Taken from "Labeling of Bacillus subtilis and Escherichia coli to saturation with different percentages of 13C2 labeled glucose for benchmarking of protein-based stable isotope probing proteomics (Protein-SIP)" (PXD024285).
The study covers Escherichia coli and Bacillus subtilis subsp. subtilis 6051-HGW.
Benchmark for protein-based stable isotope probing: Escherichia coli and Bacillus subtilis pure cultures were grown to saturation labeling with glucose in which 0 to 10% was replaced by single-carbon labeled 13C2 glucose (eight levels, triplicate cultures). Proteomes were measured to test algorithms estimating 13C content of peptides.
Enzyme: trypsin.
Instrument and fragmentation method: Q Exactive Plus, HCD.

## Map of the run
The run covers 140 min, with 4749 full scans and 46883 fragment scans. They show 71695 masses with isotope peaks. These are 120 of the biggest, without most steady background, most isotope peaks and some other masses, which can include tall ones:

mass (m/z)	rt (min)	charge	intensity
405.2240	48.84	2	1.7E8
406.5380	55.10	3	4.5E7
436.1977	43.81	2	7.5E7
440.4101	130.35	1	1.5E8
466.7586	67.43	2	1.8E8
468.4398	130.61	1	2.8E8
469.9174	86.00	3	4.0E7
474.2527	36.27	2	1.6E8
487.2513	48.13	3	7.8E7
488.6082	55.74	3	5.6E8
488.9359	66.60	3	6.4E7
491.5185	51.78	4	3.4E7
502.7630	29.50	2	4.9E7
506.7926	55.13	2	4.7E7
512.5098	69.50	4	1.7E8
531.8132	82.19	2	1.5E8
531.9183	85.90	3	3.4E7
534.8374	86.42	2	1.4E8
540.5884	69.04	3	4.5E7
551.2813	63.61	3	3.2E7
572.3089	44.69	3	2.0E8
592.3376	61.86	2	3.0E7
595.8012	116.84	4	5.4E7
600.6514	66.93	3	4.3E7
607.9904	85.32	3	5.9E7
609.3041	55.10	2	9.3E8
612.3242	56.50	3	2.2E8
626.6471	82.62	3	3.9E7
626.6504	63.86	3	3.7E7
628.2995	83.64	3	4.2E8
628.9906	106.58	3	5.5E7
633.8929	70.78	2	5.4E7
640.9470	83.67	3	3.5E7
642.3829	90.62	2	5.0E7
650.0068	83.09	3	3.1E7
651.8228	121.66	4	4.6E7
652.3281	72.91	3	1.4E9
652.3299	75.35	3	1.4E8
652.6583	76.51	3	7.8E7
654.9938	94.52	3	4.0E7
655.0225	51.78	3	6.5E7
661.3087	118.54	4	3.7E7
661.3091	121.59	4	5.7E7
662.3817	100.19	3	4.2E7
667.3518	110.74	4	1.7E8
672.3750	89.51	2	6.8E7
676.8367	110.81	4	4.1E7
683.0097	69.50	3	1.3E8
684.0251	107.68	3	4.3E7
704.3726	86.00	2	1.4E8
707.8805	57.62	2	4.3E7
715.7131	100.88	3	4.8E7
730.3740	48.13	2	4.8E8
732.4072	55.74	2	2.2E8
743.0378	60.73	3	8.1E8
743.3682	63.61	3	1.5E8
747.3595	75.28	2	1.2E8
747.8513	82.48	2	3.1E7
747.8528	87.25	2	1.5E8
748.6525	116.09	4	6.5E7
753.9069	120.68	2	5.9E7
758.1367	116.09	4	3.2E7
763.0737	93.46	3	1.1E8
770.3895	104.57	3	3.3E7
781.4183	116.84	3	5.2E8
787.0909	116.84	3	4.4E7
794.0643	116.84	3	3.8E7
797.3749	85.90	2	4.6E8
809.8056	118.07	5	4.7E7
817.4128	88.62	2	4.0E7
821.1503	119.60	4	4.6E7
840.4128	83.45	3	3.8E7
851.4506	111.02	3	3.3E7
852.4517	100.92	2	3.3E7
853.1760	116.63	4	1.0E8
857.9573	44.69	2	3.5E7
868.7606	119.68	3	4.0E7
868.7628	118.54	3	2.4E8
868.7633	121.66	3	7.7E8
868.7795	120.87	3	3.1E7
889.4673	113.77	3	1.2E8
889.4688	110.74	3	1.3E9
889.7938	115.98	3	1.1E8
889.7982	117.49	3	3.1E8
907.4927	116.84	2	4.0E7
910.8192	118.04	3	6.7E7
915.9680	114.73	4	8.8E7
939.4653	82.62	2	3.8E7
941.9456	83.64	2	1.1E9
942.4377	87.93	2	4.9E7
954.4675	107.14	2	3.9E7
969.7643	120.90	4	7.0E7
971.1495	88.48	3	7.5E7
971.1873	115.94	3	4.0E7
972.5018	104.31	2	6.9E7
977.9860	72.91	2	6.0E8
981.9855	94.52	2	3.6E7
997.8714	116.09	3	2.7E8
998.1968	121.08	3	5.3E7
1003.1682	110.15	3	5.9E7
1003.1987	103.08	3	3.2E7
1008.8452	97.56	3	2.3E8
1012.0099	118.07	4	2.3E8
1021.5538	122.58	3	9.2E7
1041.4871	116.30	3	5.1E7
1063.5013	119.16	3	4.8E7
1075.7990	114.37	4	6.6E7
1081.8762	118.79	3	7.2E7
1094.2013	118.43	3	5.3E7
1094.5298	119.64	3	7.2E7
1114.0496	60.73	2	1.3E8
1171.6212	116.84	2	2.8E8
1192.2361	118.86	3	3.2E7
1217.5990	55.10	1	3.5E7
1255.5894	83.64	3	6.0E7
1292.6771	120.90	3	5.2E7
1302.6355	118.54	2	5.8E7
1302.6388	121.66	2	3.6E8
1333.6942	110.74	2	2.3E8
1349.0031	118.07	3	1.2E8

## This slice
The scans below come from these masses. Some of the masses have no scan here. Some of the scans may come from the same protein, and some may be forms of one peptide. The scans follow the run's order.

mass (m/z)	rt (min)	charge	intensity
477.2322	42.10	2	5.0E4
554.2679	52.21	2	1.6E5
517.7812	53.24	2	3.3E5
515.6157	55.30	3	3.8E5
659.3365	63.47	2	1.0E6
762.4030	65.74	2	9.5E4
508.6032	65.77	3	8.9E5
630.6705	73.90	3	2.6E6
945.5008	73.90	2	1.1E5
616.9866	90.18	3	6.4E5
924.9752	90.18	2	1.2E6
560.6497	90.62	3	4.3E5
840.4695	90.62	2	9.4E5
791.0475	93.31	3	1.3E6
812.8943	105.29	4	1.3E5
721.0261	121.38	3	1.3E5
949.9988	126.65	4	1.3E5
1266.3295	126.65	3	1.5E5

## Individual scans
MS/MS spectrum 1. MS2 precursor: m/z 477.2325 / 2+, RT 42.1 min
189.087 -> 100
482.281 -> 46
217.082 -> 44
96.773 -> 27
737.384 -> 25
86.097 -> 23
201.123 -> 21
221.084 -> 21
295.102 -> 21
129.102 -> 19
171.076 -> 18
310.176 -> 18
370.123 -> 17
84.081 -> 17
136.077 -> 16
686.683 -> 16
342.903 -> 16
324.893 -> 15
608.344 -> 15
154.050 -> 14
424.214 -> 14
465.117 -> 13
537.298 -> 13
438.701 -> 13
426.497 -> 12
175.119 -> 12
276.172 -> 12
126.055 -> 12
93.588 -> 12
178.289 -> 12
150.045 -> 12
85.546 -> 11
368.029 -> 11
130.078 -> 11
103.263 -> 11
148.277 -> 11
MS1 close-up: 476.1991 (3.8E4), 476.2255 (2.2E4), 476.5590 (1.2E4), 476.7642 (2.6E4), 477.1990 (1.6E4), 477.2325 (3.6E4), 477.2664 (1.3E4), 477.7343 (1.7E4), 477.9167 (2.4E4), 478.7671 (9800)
Proposed peptide: SEEALNYK
Confidence in the match: 99%
Alternatives: none
Ion assignments:
189.087 -> 100 <a2>
482.281 -> 46 <unknown>
217.082 -> 44 <b2>
96.773 -> 27 <unknown>
737.384 -> 25 <y6>
86.097 -> 23 <immonium L/I>
201.123 -> 21 <unknown>
221.084 -> 21 <unknown>
295.102 -> 21 <unknown>
129.102 -> 19 <y1-H2O>
171.076 -> 18 <unknown>
310.176 -> 18 <y2>
370.123 -> 17 <unknown>
84.081 -> 17 <immonium K-NH3>
136.077 -> 16 <immonium Y>
686.683 -> 16 <unknown>
342.903 -> 16 <unknown>
324.893 -> 15 <unknown>
608.344 -> 15 <y5>
154.050 -> 14 <unknown>
424.214 -> 14 <y3>
465.117 -> 13 <unknown>
537.298 -> 13 <y4>
438.701 -> 13 <unknown>
426.497 -> 12 <unknown>
175.119 -> 12 <unknown>
276.172 -> 12 <unknown>
126.055 -> 12 <unknown>
93.588 -> 12 <unknown>
178.289 -> 12 <unknown>
150.045 -> 12 <unknown>
85.546 -> 11 <unknown>
368.029 -> 11 <unknown>
130.078 -> 11 <unknown>
103.263 -> 11 <unknown>
148.277 -> 11 <unknown>

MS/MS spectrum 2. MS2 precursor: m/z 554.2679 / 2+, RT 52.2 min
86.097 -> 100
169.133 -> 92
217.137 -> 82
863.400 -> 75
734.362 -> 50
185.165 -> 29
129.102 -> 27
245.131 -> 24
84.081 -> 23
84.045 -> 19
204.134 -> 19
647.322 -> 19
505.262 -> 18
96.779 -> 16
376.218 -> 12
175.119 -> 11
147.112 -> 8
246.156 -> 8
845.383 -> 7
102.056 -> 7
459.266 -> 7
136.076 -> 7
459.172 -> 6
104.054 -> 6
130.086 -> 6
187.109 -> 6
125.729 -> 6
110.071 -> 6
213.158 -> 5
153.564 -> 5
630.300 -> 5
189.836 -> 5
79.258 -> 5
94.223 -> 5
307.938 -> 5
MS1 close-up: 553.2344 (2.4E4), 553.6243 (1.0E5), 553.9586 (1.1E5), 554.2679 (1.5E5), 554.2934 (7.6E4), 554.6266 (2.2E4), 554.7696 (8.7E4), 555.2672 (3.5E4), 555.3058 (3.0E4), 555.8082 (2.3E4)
Proposed peptide: LMESGMNVAR
Confidence in the match: 99%
Alternatives: none
Ion assignments:
86.097 -> 100 <immonium L/I>
169.133 -> 92 <unknown>
217.137 -> 82 <a2>
863.400 -> 75 <y8>
734.362 -> 50 <y7>
185.165 -> 29 <unknown>
129.102 -> 27 <unknown>
245.131 -> 24 <b2>
84.081 -> 23 <unknown>
84.045 -> 19 <immonium E-H2O>
204.134 -> 19 <unknown>
647.322 -> 19 <y6>
505.262 -> 18 <unknown>
96.779 -> 16 <unknown>
376.218 -> 12 <unknown>
175.119 -> 11 <y1>
147.112 -> 8 <unknown>
246.156 -> 8 <y2>
845.383 -> 7 <y8-H2O>
102.056 -> 7 <immonium E>
459.266 -> 7 <y4>
136.076 -> 7 <unknown>
459.172 -> 6 <unknown>
104.054 -> 6 <immonium M>
130.086 -> 6 <unknown>
187.109 -> 6 <unknown>
125.729 -> 6 <unknown>
110.071 -> 6 <unknown>
213.158 -> 5 <unknown>
153.564 -> 5 <unknown>
630.300 -> 5 <y6-NH3>
189.836 -> 5 <unknown>
79.258 -> 5 <unknown>
94.223 -> 5 <unknown>
307.938 -> 5 <unknown>

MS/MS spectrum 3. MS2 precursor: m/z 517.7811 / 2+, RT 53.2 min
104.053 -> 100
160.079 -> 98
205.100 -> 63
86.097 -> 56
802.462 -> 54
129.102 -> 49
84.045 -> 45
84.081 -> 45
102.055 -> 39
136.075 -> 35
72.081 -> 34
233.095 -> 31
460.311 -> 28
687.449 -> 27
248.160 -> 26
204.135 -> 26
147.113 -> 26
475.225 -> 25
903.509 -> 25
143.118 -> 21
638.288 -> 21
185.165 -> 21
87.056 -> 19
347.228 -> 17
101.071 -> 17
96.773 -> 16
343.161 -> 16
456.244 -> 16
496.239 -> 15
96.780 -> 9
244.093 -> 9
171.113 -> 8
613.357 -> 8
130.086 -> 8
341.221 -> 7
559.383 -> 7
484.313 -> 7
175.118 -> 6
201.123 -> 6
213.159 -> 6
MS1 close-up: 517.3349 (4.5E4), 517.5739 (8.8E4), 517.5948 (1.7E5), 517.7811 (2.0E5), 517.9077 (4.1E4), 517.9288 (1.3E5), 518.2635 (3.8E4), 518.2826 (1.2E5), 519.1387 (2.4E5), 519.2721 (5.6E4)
Proposed peptide: MTDGAVLVTK
Confidence in the match: 99%
Alternatives: none
Ion assignments:
104.053 -> 100 <immonium M>
160.079 -> 98 <unknown>
205.100 -> 63 <a2>
86.097 -> 56 <immonium L/I>
802.462 -> 54 <y8>
129.102 -> 49 <y1-H2O>
84.045 -> 45 <unknown>
84.081 -> 45 <immonium K-NH3>
102.055 -> 39 <unknown>
136.075 -> 35 <unknown>
72.081 -> 34 <immonium V>
233.095 -> 31 <b2>
460.311 -> 28 <y4>
687.449 -> 27 <unknown>
248.160 -> 26 <y2>
204.135 -> 26 <unknown>
147.113 -> 26 <y1>
475.225 -> 25 <unknown>
903.509 -> 25 <y9>
143.118 -> 21 <internal AV-CO>
638.288 -> 21 <unknown>
185.165 -> 21 <internal VL-CO>
87.056 -> 19 <unknown>
347.228 -> 17 <y3>
101.071 -> 17 <unknown>
96.773 -> 16 <unknown>
343.161 -> 16 <internal DGAV>
456.244 -> 16 <unknown>
496.239 -> 15 <unknown>
96.780 -> 9 <unknown>
244.093 -> 9 <internal DGA>
171.113 -> 8 <internal AV>
613.357 -> 8 <unknown>
130.086 -> 8 <y1-NH3>
341.221 -> 7 <unknown>
559.383 -> 7 <y5>
484.313 -> 7 <unknown>
175.118 -> 6 <unknown>
201.123 -> 6 <internal VT>
213.159 -> 6 <internal VL>

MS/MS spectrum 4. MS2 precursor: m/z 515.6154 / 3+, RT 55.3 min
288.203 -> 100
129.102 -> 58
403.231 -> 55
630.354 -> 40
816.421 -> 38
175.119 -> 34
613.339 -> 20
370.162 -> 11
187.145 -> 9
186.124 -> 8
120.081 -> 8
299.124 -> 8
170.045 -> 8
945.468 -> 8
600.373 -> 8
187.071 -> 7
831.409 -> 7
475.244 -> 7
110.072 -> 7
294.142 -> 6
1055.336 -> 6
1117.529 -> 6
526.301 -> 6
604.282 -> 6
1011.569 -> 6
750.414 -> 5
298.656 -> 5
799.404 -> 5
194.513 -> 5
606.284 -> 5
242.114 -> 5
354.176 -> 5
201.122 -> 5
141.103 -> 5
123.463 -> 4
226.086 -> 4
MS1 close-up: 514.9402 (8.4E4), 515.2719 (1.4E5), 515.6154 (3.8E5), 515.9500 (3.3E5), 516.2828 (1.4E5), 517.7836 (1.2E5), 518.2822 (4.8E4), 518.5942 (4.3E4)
Proposed peptide: VKGTTLEGENIDIR
Confidence in the match: 90%
Alternatives: none
Ion assignments:
288.203 -> 100 <y2>
129.102 -> 58 <unknown>
403.231 -> 55 <y3>
630.354 -> 40 <y5>
816.421 -> 38 <y7>
175.119 -> 34 <y1>
613.339 -> 20 <unknown>
370.162 -> 11 <unknown>
187.145 -> 9 <unknown>
186.124 -> 8 <internal KG>
120.081 -> 8 <unknown>
299.124 -> 8 <unknown>
170.045 -> 8 <unknown>
945.468 -> 8 <y8>
600.373 -> 8 <b6>
187.071 -> 7 <internal EG>
831.409 -> 7 <unknown>
475.244 -> 7 <unknown>
110.072 -> 7 <unknown>
294.142 -> 6 <unknown>
1055.336 -> 6 <unknown>
1117.529 -> 6 <unknown>
526.301 -> 6 <unknown>
604.282 -> 6 <unknown>
1011.569 -> 6 <unknown>
750.414 -> 5 <unknown>
298.656 -> 5 <unknown>
799.404 -> 5 <y7-NH3>
194.513 -> 5 <unknown>
606.284 -> 5 <unknown>
242.114 -> 5 <unknown>
354.176 -> 5 <unknown>
201.122 -> 5 <unknown>
141.103 -> 5 <unknown>
123.463 -> 4 <unknown>
226.086 -> 4 <unknown>

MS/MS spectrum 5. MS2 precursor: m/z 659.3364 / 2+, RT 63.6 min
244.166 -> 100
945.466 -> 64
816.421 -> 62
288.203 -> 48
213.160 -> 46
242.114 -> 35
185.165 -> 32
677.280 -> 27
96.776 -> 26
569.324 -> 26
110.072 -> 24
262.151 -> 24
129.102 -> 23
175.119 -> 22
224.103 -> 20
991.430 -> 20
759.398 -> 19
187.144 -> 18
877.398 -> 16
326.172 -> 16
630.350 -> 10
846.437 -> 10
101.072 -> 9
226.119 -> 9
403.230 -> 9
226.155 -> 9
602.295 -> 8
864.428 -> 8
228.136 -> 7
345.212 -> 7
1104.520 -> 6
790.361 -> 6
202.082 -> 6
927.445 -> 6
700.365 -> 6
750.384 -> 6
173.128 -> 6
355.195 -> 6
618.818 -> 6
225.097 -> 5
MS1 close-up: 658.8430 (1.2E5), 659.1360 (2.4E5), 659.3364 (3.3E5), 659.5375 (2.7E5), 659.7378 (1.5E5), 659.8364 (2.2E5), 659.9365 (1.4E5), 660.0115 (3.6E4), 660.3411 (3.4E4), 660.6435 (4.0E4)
Relative to scan 4, this peptide measures about 227.17 Da lighter. Recurring here: that scan's y1, y2, y3, y5, y7 and y8.
Proposed peptide: GTTLEGENIDIR
Confidence in the match: 99%
Alternatives: none
Ion assignments:
244.166 -> 100 <unknown>
945.466 -> 64 <y8>
816.421 -> 62 <y7>
288.203 -> 48 <y2>
213.160 -> 46 <unknown>
242.114 -> 35 <b3-H2O>
185.165 -> 32 <unknown>
677.280 -> 27 <unknown>
96.776 -> 26 <unknown>
569.324 -> 26 <unknown>
110.072 -> 24 <unknown>
262.151 -> 24 <unknown>
129.102 -> 23 <unknown>
175.119 -> 22 <y1>
224.103 -> 20 <unknown>
991.430 -> 20 <unknown>
759.398 -> 19 <y6>
187.144 -> 18 <unknown>
877.398 -> 16 <unknown>
326.172 -> 16 <unknown>
630.350 -> 10 <y5>
846.437 -> 10 <unknown>
101.072 -> 9 <unknown>
226.119 -> 9 <unknown>
403.230 -> 9 <y3>
226.155 -> 9 <unknown>
602.295 -> 8 <unknown>
864.428 -> 8 <unknown>
228.136 -> 7 <unknown>
345.212 -> 7 <unknown>
1104.520 -> 6 <unknown>
790.361 -> 6 <unknown>
202.082 -> 6 <unknown>
927.445 -> 6 <y8-H2O>
700.365 -> 6 <unknown>
750.384 -> 6 <unknown>
173.128 -> 6 <unknown>
355.195 -> 6 <b4-H2O>
618.818 -> 6 <unknown>
225.097 -> 5 <unknown>

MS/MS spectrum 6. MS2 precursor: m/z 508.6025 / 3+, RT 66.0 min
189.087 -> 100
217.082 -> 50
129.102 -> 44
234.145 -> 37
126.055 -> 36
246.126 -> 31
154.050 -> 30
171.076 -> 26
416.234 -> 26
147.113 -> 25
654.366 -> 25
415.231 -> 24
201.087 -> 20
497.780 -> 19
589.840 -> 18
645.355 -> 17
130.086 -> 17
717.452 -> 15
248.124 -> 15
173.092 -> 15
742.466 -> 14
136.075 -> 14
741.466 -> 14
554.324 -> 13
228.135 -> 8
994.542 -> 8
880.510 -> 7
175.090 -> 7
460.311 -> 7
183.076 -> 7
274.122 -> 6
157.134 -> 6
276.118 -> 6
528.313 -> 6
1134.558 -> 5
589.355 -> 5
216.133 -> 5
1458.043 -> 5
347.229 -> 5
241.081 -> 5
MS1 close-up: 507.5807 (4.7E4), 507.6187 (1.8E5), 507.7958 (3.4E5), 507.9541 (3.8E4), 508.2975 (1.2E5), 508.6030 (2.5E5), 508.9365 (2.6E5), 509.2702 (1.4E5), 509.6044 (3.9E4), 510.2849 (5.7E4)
Against scan 1, the neutral mass is about 570.34 Da heavier. Shared peaks include scan 1's b2. Shifted by that mass: that scan's y2 to 880.510 (y7 here), y3 to 994.542 (y8 here).
Proposed peptide: SEEALNYKEILSK
Confidence in the match: 99%
Alternatives: none
Ion assignments:
189.087 -> 100 <a2>
217.082 -> 50 <b2>
129.102 -> 44 <y1-H2O>
234.145 -> 37 <y2>
126.055 -> 36 <unknown>
246.126 -> 31 <unknown>
154.050 -> 30 <unknown>
171.076 -> 26 <unknown>
416.234 -> 26 <unknown>
147.113 -> 25 <y1>
654.366 -> 25 <y11++>
415.231 -> 24 <unknown>
201.087 -> 20 <internal EA>
497.780 -> 19 <y8++>
589.840 -> 18 <y10++>
645.355 -> 17 <y11-H2O++>
130.086 -> 17 <y1-NH3>
717.452 -> 15 <y6>
248.124 -> 15 <unknown>
173.092 -> 15 <internal EA-CO>
742.466 -> 14 <unknown>
136.075 -> 14 <immonium Y>
741.466 -> 14 <unknown>
554.324 -> 13 <y9++>
228.135 -> 8 <internal LN>
994.542 -> 8 <y8>
880.510 -> 7 <y7>
175.090 -> 7 <unknown>
460.311 -> 7 <y4>
183.076 -> 7 <internal EA-H2O>
274.122 -> 6 <unknown>
157.134 -> 6 <unknown>
276.118 -> 6 <unknown>
528.313 -> 6 <unknown>
1134.558 -> 5 <unknown>
589.355 -> 5 <y5>
216.133 -> 5 <y2-H2O>
1458.043 -> 5 <unknown>
347.229 -> 5 <y3>
241.081 -> 5 <unknown>

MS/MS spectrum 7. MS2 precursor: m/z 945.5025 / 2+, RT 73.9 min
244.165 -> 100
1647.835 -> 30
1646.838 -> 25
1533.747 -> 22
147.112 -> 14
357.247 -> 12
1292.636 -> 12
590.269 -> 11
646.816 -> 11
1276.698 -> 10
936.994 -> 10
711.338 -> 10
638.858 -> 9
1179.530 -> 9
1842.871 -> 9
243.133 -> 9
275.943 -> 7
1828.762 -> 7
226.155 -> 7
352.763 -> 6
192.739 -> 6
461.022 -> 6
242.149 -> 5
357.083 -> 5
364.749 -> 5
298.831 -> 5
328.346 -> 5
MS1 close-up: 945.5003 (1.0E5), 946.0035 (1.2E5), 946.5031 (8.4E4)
Proposed peptide: ELLEEHNAQDIQIIPK
Confidence in the match: 90%
Alternatives: none
Ion assignments:
244.165 -> 100 <y2>
1647.835 -> 30 <b14 M+1>
1646.838 -> 25 <b14>
1533.747 -> 22 <b13>
147.112 -> 14 <y1>
357.247 -> 12 <y3>
1292.636 -> 12 <b11>
590.269 -> 11 <b10++>
646.816 -> 11 <b11++>
1276.698 -> 10 <y11>
936.994 -> 10 <prec-NH3++>
711.338 -> 10 <unknown>
638.858 -> 9 <y11++>
1179.530 -> 9 <b10>
1842.871 -> 9 <unknown>
243.133 -> 9 <b2>
275.943 -> 7 <unknown>
1828.762 -> 7 <unknown>
226.155 -> 7 <y2-H2O>
352.763 -> 6 <unknown>
192.739 -> 6 <unknown>
461.022 -> 6 <unknown>
242.149 -> 5 <internal IQ>
357.083 -> 5 <unknown>
364.749 -> 5 <unknown>
298.831 -> 5 <unknown>
328.346 -> 5 <unknown>

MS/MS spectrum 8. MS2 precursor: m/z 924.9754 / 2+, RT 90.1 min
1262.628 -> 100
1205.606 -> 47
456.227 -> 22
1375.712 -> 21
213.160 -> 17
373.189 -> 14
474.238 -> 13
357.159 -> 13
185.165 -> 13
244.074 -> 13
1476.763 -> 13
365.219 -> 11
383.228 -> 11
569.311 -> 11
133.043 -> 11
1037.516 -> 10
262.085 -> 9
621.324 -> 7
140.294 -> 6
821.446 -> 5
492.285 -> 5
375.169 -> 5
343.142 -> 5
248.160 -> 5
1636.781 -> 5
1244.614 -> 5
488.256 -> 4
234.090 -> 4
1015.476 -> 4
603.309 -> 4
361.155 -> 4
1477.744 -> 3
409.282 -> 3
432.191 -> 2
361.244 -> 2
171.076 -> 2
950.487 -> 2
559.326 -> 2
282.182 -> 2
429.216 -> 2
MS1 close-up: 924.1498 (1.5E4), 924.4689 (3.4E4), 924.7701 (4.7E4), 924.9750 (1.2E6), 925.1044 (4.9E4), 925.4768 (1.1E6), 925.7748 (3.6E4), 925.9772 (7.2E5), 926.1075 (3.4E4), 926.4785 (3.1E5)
Proposed peptide: IVC[+57.0215]TIGPASESIEMLTK
Confidence in the match: 99%
Alternatives: none
Ion assignments:
1262.628 -> 100 <y12>
1205.606 -> 47 <y11>
456.227 -> 22 <b4-H2O>
1375.712 -> 21 <y13>
213.160 -> 17 <b2>
373.189 -> 14 <b3>
474.238 -> 13 <b4>
357.159 -> 13 <internal C[+57.0215]TI-H2O>
185.165 -> 13 <a2>
244.074 -> 13 <internal C[+57.0215]T-H2O>
1476.763 -> 13 <y14>
365.219 -> 11 <unknown>
383.228 -> 11 <unknown>
569.311 -> 11 <b5-H2O>
133.043 -> 11 <immonium C(cam)>
1037.516 -> 10 <y9>
262.085 -> 9 <internal C[+57.0215]T>
621.324 -> 7 <y5>
140.294 -> 6 <unknown>
821.446 -> 5 <y7>
492.285 -> 5 <y4>
375.169 -> 5 <internal C[+57.0215]TI>
343.142 -> 5 <internal VC[+57.0215]T-H2O>
248.160 -> 5 <y2>
1636.781 -> 5 <y15>
1244.614 -> 5 <y12-H2O>
488.256 -> 4 <unknown>
234.090 -> 4 <internal C[+57.0215]T-CO>
1015.476 -> 4 <unknown>
603.309 -> 4 <y11++>
361.155 -> 4 <internal VC[+57.0215]T>
1477.744 -> 3 <unknown>
409.282 -> 3 <unknown>
432.191 -> 2 <internal C[+57.0215]TIG>
361.244 -> 2 <y3>
171.076 -> 2 <unknown>
950.487 -> 2 <y8>
559.326 -> 2 <unknown>
282.182 -> 2 <unknown>
429.216 -> 2 <unknown>

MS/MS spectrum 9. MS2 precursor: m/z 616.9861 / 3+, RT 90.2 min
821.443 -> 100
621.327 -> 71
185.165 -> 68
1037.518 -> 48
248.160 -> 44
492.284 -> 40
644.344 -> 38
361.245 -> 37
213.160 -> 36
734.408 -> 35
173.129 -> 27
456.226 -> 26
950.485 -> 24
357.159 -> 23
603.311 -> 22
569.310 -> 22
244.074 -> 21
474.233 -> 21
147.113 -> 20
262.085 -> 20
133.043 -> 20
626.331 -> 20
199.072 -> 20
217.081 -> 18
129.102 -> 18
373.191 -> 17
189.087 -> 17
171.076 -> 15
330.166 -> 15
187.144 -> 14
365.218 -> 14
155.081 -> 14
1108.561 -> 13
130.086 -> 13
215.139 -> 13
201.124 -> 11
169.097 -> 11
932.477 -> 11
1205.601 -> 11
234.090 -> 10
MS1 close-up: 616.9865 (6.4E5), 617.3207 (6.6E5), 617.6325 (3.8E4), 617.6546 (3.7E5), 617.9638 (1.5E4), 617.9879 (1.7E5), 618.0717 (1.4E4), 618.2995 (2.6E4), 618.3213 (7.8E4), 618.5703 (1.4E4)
Same neutral mass as scan 8, at another charge and at about the same time. Recurring here: scan 8's y3, y4, y5, y7, y8, y9, y11 and y11++.
Proposed peptide: IVC[+57.0215]TIGPASESIEMLTK
Confidence in the match: 99%
Alternatives: none
Ion assignments:
821.443 -> 100 <y7>
621.327 -> 71 <y5>
185.165 -> 68 <a2>
1037.518 -> 48 <y9>
248.160 -> 44 <y2>
492.284 -> 40 <y4>
644.344 -> 38 <b6>
361.245 -> 37 <y3>
213.160 -> 36 <b2>
734.408 -> 35 <y6>
173.129 -> 27 <internal SI-CO>
456.226 -> 26 <b4-H2O>
950.485 -> 24 <y8>
357.159 -> 23 <unknown>
603.311 -> 22 <y11++>
569.310 -> 22 <b5-H2O>
244.074 -> 21 <internal C[+57.0215]T-H2O>
474.233 -> 21 <b4>
147.113 -> 20 <y1>
262.085 -> 20 <internal C[+57.0215]T>
133.043 -> 20 <immonium C(cam)>
626.331 -> 20 <b6-H2O>
199.072 -> 20 <internal SE-H2O>
217.081 -> 18 <internal SE>
129.102 -> 18 <y1-H2O>
373.191 -> 17 <b3>
189.087 -> 17 <internal SE-CO>
171.076 -> 15 <unknown>
330.166 -> 15 <internal ESI>
187.144 -> 14 <internal TI-CO>
365.218 -> 14 <unknown>
155.081 -> 14 <internal GP>
1108.561 -> 13 <y10>
130.086 -> 13 <y1-NH3>
215.139 -> 13 <internal TI>
201.124 -> 11 <internal SI>
169.097 -> 11 <internal PA>
932.477 -> 11 <y8-H2O>
1205.601 -> 11 <y11>
234.090 -> 10 <internal C[+57.0215]T-CO>

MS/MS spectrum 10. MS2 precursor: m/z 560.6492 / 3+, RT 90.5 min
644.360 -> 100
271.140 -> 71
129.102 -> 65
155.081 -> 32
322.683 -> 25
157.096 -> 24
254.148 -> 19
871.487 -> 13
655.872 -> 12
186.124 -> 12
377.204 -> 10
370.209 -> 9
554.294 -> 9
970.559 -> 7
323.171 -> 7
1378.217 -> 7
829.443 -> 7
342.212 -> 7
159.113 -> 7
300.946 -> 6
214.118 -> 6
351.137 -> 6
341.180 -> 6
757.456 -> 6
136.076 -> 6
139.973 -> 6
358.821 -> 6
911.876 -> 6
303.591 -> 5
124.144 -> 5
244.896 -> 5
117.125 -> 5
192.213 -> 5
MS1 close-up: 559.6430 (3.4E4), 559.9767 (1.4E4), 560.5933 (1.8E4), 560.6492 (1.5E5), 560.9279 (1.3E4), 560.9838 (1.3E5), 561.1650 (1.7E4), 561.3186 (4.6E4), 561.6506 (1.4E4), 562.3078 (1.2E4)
Proposed peptide: GVNVPGVSVNLPGITEK
Confidence in the match: 99%
Alternatives: none
Ion assignments:
644.360 -> 100 <y6>
271.140 -> 71 <b3>
129.102 -> 65 <a2>
155.081 -> 32 <internal PG>
322.683 -> 25 <y6++>
157.096 -> 24 <b2>
254.148 -> 19 <internal VPG>
871.487 -> 13 <y8>
655.872 -> 12 <y13++>
186.124 -> 12 <internal VN-CO>
377.204 -> 10 <y3>
370.209 -> 9 <b4>
554.294 -> 9 <internal PGVSVN>
970.559 -> 7 <y9>
323.171 -> 7 <unknown>
1378.217 -> 7 <unknown>
829.443 -> 7 <unknown>
342.212 -> 7 <a4>
159.113 -> 7 <unknown>
300.946 -> 6 <unknown>
214.118 -> 6 <internal VN>
351.137 -> 6 <unknown>
341.180 -> 6 <internal PGVS>
757.456 -> 6 <unknown>
136.076 -> 6 <unknown>
139.973 -> 6 <unknown>
358.821 -> 6 <unknown>
911.876 -> 6 <unknown>
303.591 -> 5 <unknown>
124.144 -> 5 <unknown>
244.896 -> 5 <unknown>
117.125 -> 5 <unknown>
192.213 -> 5 <unknown>

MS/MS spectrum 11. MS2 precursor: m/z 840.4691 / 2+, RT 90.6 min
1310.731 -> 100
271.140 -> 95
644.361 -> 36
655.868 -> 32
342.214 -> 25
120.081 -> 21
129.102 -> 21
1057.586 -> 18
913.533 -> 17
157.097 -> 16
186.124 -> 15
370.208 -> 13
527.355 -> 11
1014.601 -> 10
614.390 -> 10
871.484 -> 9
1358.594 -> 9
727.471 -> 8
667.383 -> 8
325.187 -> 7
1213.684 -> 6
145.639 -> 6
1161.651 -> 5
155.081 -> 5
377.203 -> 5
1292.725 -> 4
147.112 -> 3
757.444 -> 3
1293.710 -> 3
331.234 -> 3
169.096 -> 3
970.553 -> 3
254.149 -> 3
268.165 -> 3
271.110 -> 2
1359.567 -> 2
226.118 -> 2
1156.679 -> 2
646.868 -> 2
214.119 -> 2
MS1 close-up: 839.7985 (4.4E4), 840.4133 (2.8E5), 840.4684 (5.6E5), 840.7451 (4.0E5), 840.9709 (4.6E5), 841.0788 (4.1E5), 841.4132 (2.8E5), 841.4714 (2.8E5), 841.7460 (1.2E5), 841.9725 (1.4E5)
Same neutral mass as scan 10, in a different charge state and at about the same time. Shared peaks include that scan's b2, b3, b4, y3, y6, y8, y9 and y13++.
Proposed peptide: GVNVPGVSVNLPGITEK
Confidence in the match: 99%
Alternatives: none
Ion assignments:
1310.731 -> 100 <y13>
271.140 -> 95 <b3>
644.361 -> 36 <y6>
655.868 -> 32 <y13++>
342.214 -> 25 <a4>
120.081 -> 21 <unknown>
129.102 -> 21 <a2>
1057.586 -> 18 <y10>
913.533 -> 17 <unknown>
157.097 -> 16 <b2>
186.124 -> 15 <internal VN-CO>
370.208 -> 13 <b4>
527.355 -> 11 <unknown>
1014.601 -> 10 <unknown>
614.390 -> 10 <unknown>
871.484 -> 9 <y8>
1358.594 -> 9 <unknown>
727.471 -> 8 <unknown>
667.383 -> 8 <unknown>
325.187 -> 7 <internal NLP>
1213.684 -> 6 <y12>
145.639 -> 6 <unknown>
1161.651 -> 5 <unknown>
155.081 -> 5 <internal PG>
377.203 -> 5 <y3>
1292.725 -> 4 <y13-H2O>
147.112 -> 3 <y1>
757.444 -> 3 <y7>
1293.710 -> 3 <y13-NH3>
331.234 -> 3 <unknown>
169.096 -> 3 <unknown>
970.553 -> 3 <y9>
254.149 -> 3 <internal VPG>
268.165 -> 3 <internal LPG>
271.110 -> 2 <unknown>
1359.567 -> 2 <unknown>
226.118 -> 2 <unknown>
1156.679 -> 2 <unknown>
646.868 -> 2 <y13-H2O++>
214.119 -> 2 <internal VN>
Likely co-fragmented peptide: VGAQNMHFEESGAFTGEISPVALK (3+), giving y3 331.234, y5 527.355, y6 614.390, y7 727.471, y9 913.533, y11 1161.651

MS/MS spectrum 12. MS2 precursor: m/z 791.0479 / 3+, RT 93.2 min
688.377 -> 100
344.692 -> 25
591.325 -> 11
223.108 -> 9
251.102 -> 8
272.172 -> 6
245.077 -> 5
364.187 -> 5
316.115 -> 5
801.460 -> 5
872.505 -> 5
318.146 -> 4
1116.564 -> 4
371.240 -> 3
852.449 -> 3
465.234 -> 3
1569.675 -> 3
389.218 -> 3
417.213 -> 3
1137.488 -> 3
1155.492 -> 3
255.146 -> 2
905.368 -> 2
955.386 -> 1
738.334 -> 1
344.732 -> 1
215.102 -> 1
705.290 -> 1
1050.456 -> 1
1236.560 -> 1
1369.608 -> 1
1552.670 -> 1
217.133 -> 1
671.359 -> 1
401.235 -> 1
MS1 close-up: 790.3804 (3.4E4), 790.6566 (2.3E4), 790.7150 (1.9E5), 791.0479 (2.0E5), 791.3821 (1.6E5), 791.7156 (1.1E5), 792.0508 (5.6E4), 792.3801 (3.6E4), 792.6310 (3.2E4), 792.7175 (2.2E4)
Proposed peptide: SYLTSGEGC[+57.0215]LSVDEAIPGYVPR picked at isotope +1
Confidence in the match: 99%
Alternatives: none
Ion assignments:
688.377 -> 100 <y6>
344.692 -> 25 <y6++>
591.325 -> 11 <y5>
223.108 -> 9 <a2>
251.102 -> 8 <b2>
272.172 -> 6 <y2>
245.077 -> 5 <internal DE>
364.187 -> 5 <b3>
316.115 -> 5 <internal DEA>
801.460 -> 5 <y7>
872.505 -> 5 <y8>
318.146 -> 4 <internal PGY>
1116.564 -> 4 <y10>
371.240 -> 3 <y3>
852.449 -> 3 <unknown>
465.234 -> 3 <b4>
1569.675 -> 3 <b15>
389.218 -> 3 <unknown>
417.213 -> 3 <internal PGYV>
1137.488 -> 3 <b11-H2O>
1155.492 -> 3 <b11>
255.146 -> 2 <y2-NH3>
905.368 -> 2 <unknown>
955.386 -> 1 <b9>
738.334 -> 1 <b7>
344.732 -> 1 <unknown>
215.102 -> 1 <internal VD>
705.290 -> 1 <unknown>
1050.456 -> 1 <b10-H2O>
1236.560 -> 1 <b12-H2O>
1369.608 -> 1 <unknown>
1552.670 -> 1 <unknown>
217.133 -> 1 <unknown>
671.359 -> 1 <unknown>
401.235 -> 1 <y7++>

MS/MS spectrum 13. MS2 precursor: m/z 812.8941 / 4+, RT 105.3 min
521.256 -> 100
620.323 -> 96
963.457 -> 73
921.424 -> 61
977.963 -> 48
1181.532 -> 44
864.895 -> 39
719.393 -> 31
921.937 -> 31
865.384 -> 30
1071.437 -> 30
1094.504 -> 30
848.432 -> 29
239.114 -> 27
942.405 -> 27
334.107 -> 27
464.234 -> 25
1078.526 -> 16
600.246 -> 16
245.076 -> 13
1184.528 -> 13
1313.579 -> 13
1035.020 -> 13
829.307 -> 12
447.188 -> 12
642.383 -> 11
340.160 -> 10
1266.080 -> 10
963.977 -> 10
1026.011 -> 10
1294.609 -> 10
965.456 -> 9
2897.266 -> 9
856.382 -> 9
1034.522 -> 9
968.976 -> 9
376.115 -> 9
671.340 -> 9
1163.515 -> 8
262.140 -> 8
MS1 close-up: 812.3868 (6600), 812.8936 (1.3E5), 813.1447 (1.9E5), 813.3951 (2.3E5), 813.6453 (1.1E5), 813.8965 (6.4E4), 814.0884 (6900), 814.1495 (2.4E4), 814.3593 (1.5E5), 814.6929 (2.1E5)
Proposed peptide: THTMEN[+0.9840]GGIELETGKELIISMDEVVGTTDK
Confidence in the match: 95%
Alternatives: none
Ion assignments:
521.256 -> 100 <y5>
620.323 -> 96 <y6>
963.457 -> 73 <y9>
921.424 -> 61 <b17++>
977.963 -> 48 <b18++>
1181.532 -> 44 <y11>
864.895 -> 39 <b16++>
719.393 -> 31 <y7>
921.937 -> 31 <unknown>
865.384 -> 30 <unknown>
1071.437 -> 30 <b10>
1094.504 -> 30 <y10>
848.432 -> 29 <y8>
239.114 -> 27 <b2>
942.405 -> 27 <b9>
334.107 -> 27 <internal SMD>
464.234 -> 25 <y4>
1078.526 -> 16 <unknown>
600.246 -> 16 <b5>
245.076 -> 13 <internal EN[+0.9840]>
1184.528 -> 13 <b11>
1313.579 -> 13 <b12>
1035.020 -> 13 <b19++ M+1>
829.307 -> 12 <b8>
447.188 -> 12 <internal ISMD>
642.383 -> 11 <unknown>
340.160 -> 10 <b3>
1266.080 -> 10 <unknown>
963.977 -> 10 <unknown>
1026.011 -> 10 <b19-NH3++>
1294.609 -> 10 <y12>
965.456 -> 9 <unknown>
2897.266 -> 9 <unknown>
856.382 -> 9 <b16-NH3++>
1034.522 -> 9 <b19++>
968.976 -> 9 <b18-H2O++>
376.115 -> 9 <internal MEN[+0.9840]>
671.340 -> 9 <unknown>
1163.515 -> 8 <y11-H2O>
262.140 -> 8 <y2>

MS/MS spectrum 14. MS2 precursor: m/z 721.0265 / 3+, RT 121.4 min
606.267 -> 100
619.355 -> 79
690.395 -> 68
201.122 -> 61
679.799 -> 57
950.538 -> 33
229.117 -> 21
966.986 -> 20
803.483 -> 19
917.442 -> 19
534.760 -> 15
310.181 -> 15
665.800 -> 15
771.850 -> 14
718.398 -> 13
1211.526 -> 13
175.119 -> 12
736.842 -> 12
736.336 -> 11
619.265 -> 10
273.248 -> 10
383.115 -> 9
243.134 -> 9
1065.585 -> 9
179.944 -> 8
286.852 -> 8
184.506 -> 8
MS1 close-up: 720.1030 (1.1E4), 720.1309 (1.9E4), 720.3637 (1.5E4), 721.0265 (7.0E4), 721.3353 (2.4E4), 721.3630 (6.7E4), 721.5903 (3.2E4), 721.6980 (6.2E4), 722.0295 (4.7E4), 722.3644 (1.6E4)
Proposed peptide: DIVFGIEQGVDFIAPSFIR with a calcium ion in place of two protons (+37.947 Da) (unlocalised)
Confidence in the match: 40%
Alternatives: none
Ion assignments:
606.267 -> 100 <unknown>
619.355 -> 79 <y5>
690.395 -> 68 <y6>
201.122 -> 61 <a2>
679.799 -> 57 <unknown>
950.538 -> 33 <y8>
229.117 -> 21 <b2>
966.986 -> 20 <y17++>
803.483 -> 19 <y7>
917.442 -> 19 <y16++>
534.760 -> 15 <unknown>
310.181 -> 15 <y5++>
665.800 -> 15 <unknown>
771.850 -> 14 <unknown>
718.398 -> 13 <unknown>
1211.526 -> 13 <b11>
175.119 -> 12 <y1>
736.842 -> 12 <unknown>
736.336 -> 11 <unknown>
619.265 -> 10 <unknown>
273.248 -> 10 <unknown>
383.115 -> 9 <unknown>
243.134 -> 9 <unknown>
1065.585 -> 9 <y9>
179.944 -> 8 <unknown>
286.852 -> 8 <unknown>
184.506 -> 8 <unknown>

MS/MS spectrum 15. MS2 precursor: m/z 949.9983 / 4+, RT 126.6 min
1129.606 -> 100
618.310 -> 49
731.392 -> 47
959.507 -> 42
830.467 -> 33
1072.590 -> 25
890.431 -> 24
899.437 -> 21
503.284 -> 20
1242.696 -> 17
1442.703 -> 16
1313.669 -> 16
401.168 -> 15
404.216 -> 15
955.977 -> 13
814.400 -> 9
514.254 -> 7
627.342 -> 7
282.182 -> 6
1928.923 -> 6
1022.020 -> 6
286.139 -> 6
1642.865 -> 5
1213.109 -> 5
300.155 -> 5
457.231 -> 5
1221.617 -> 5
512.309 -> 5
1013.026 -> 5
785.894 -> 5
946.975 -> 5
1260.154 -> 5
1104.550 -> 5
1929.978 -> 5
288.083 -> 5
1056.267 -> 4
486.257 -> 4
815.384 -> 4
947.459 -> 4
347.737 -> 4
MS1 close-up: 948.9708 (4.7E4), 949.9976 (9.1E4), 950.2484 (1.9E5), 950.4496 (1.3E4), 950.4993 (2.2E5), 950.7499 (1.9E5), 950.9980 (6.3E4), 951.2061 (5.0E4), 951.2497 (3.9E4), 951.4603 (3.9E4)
Proposed peptide: ISVTYEGLVHDVEQGSTILLDDGLIGLEVLDVDAAK
Confidence in the match: 90%
Alternatives: none
Ion assignments:
1129.606 -> 100 <y11>
618.310 -> 49 <y6>
731.392 -> 47 <y7>
959.507 -> 42 <y9>
830.467 -> 33 <y8>
1072.590 -> 25 <y10>
890.431 -> 24 <unknown>
899.437 -> 21 <b17-H2O++>
503.284 -> 20 <y5>
1242.696 -> 17 <y12>
1442.703 -> 16 <b13>
1313.669 -> 16 <b12>
401.168 -> 15 <internal LDDG>
404.216 -> 15 <y4>
955.977 -> 13 <b18-H2O++>
814.400 -> 9 <b15++>
514.254 -> 7 <unknown>
627.342 -> 7 <unknown>
282.182 -> 6 <b3-H2O>
1928.923 -> 6 <b18>
1022.020 -> 6 <unknown>
286.139 -> 6 <internal DGL>
1642.865 -> 5 <y16>
1213.109 -> 5 <b23-NH3++>
300.155 -> 5 <internal EGL>
457.231 -> 5 <internal LLDD>
1221.617 -> 5 <b23++>
512.309 -> 5 <unknown>
1013.026 -> 5 <b19-NH3++>
785.894 -> 5 <b14++>
946.975 -> 5 <unknown>
1260.154 -> 5 <unknown>
1104.550 -> 5 <unknown>
1929.978 -> 5 <unknown>
288.083 -> 5 <internal DDG>
1056.267 -> 4 <unknown>
486.257 -> 4 <y5-NH3>
815.384 -> 4 <unknown>
947.459 -> 4 <unknown>
347.737 -> 4 <unknown>

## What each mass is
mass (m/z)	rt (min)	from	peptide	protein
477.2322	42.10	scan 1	SEEALNYK	pyk
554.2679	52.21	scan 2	LMESGMNVAR	pyk
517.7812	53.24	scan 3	MTDGAVLVTK	pyk
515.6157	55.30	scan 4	VKGTTLEGENIDIR	defB
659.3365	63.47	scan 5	GTTLEGENIDIR	defB
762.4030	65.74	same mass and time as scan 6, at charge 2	SEEALNYKEILSK	pyk
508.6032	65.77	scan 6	SEEALNYKEILSK	pyk
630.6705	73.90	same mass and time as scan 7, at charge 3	ELLEEHNAQDIQIIPK	pyk
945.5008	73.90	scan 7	ELLEEHNAQDIQIIPK	pyk
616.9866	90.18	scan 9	IVC[+57.0215]TIGPASESIEMLTK	pyk
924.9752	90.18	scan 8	IVC[+57.0215]TIGPASESIEMLTK	pyk
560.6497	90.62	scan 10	GVNVPGVSVNLPGITEK	pyk
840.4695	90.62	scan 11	GVNVPGVSVNLPGITEK	pyk
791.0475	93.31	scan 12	SYLTSGEGC[+57.0215]LSVDEAIPGYVPR picked at isotope +1	defB
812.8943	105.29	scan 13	THTMEN[+0.9840]GGIELETGKELIISMDEVVGTTDK	pyk
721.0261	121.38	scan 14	DIVFGIEQGVDFIAPSFIR plus a calcium ion in place of two protons (+37.947 Da), site not determined (only a guess)	pyk, if the peptide is right
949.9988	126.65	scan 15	ISVTYEGLVHDVEQGSTILLDDGLIGLEVLDVDAAK	pyk
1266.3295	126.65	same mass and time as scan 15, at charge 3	ISVTYEGLVHDVEQGSTILLDDGLIGLEVLDVDAAK	pyk

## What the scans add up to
- Scans 1, 2, 3, 6, 7, 8, 9, 10, 11, 13 and 15: 9 peptides of Pyruvate kinase (pyk, P80885). These scans cover residues 6-32, 74-139, 157-173, 205-220, 335-347 and 504-513 of its 585 residues. Scan 14 may belong here too.
- Scans 4, 5 and 12: 3 peptides of Peptide deformylase 2 (defB, Q45495). These scans cover residues 102-123 and 129-142 of its 184 residues.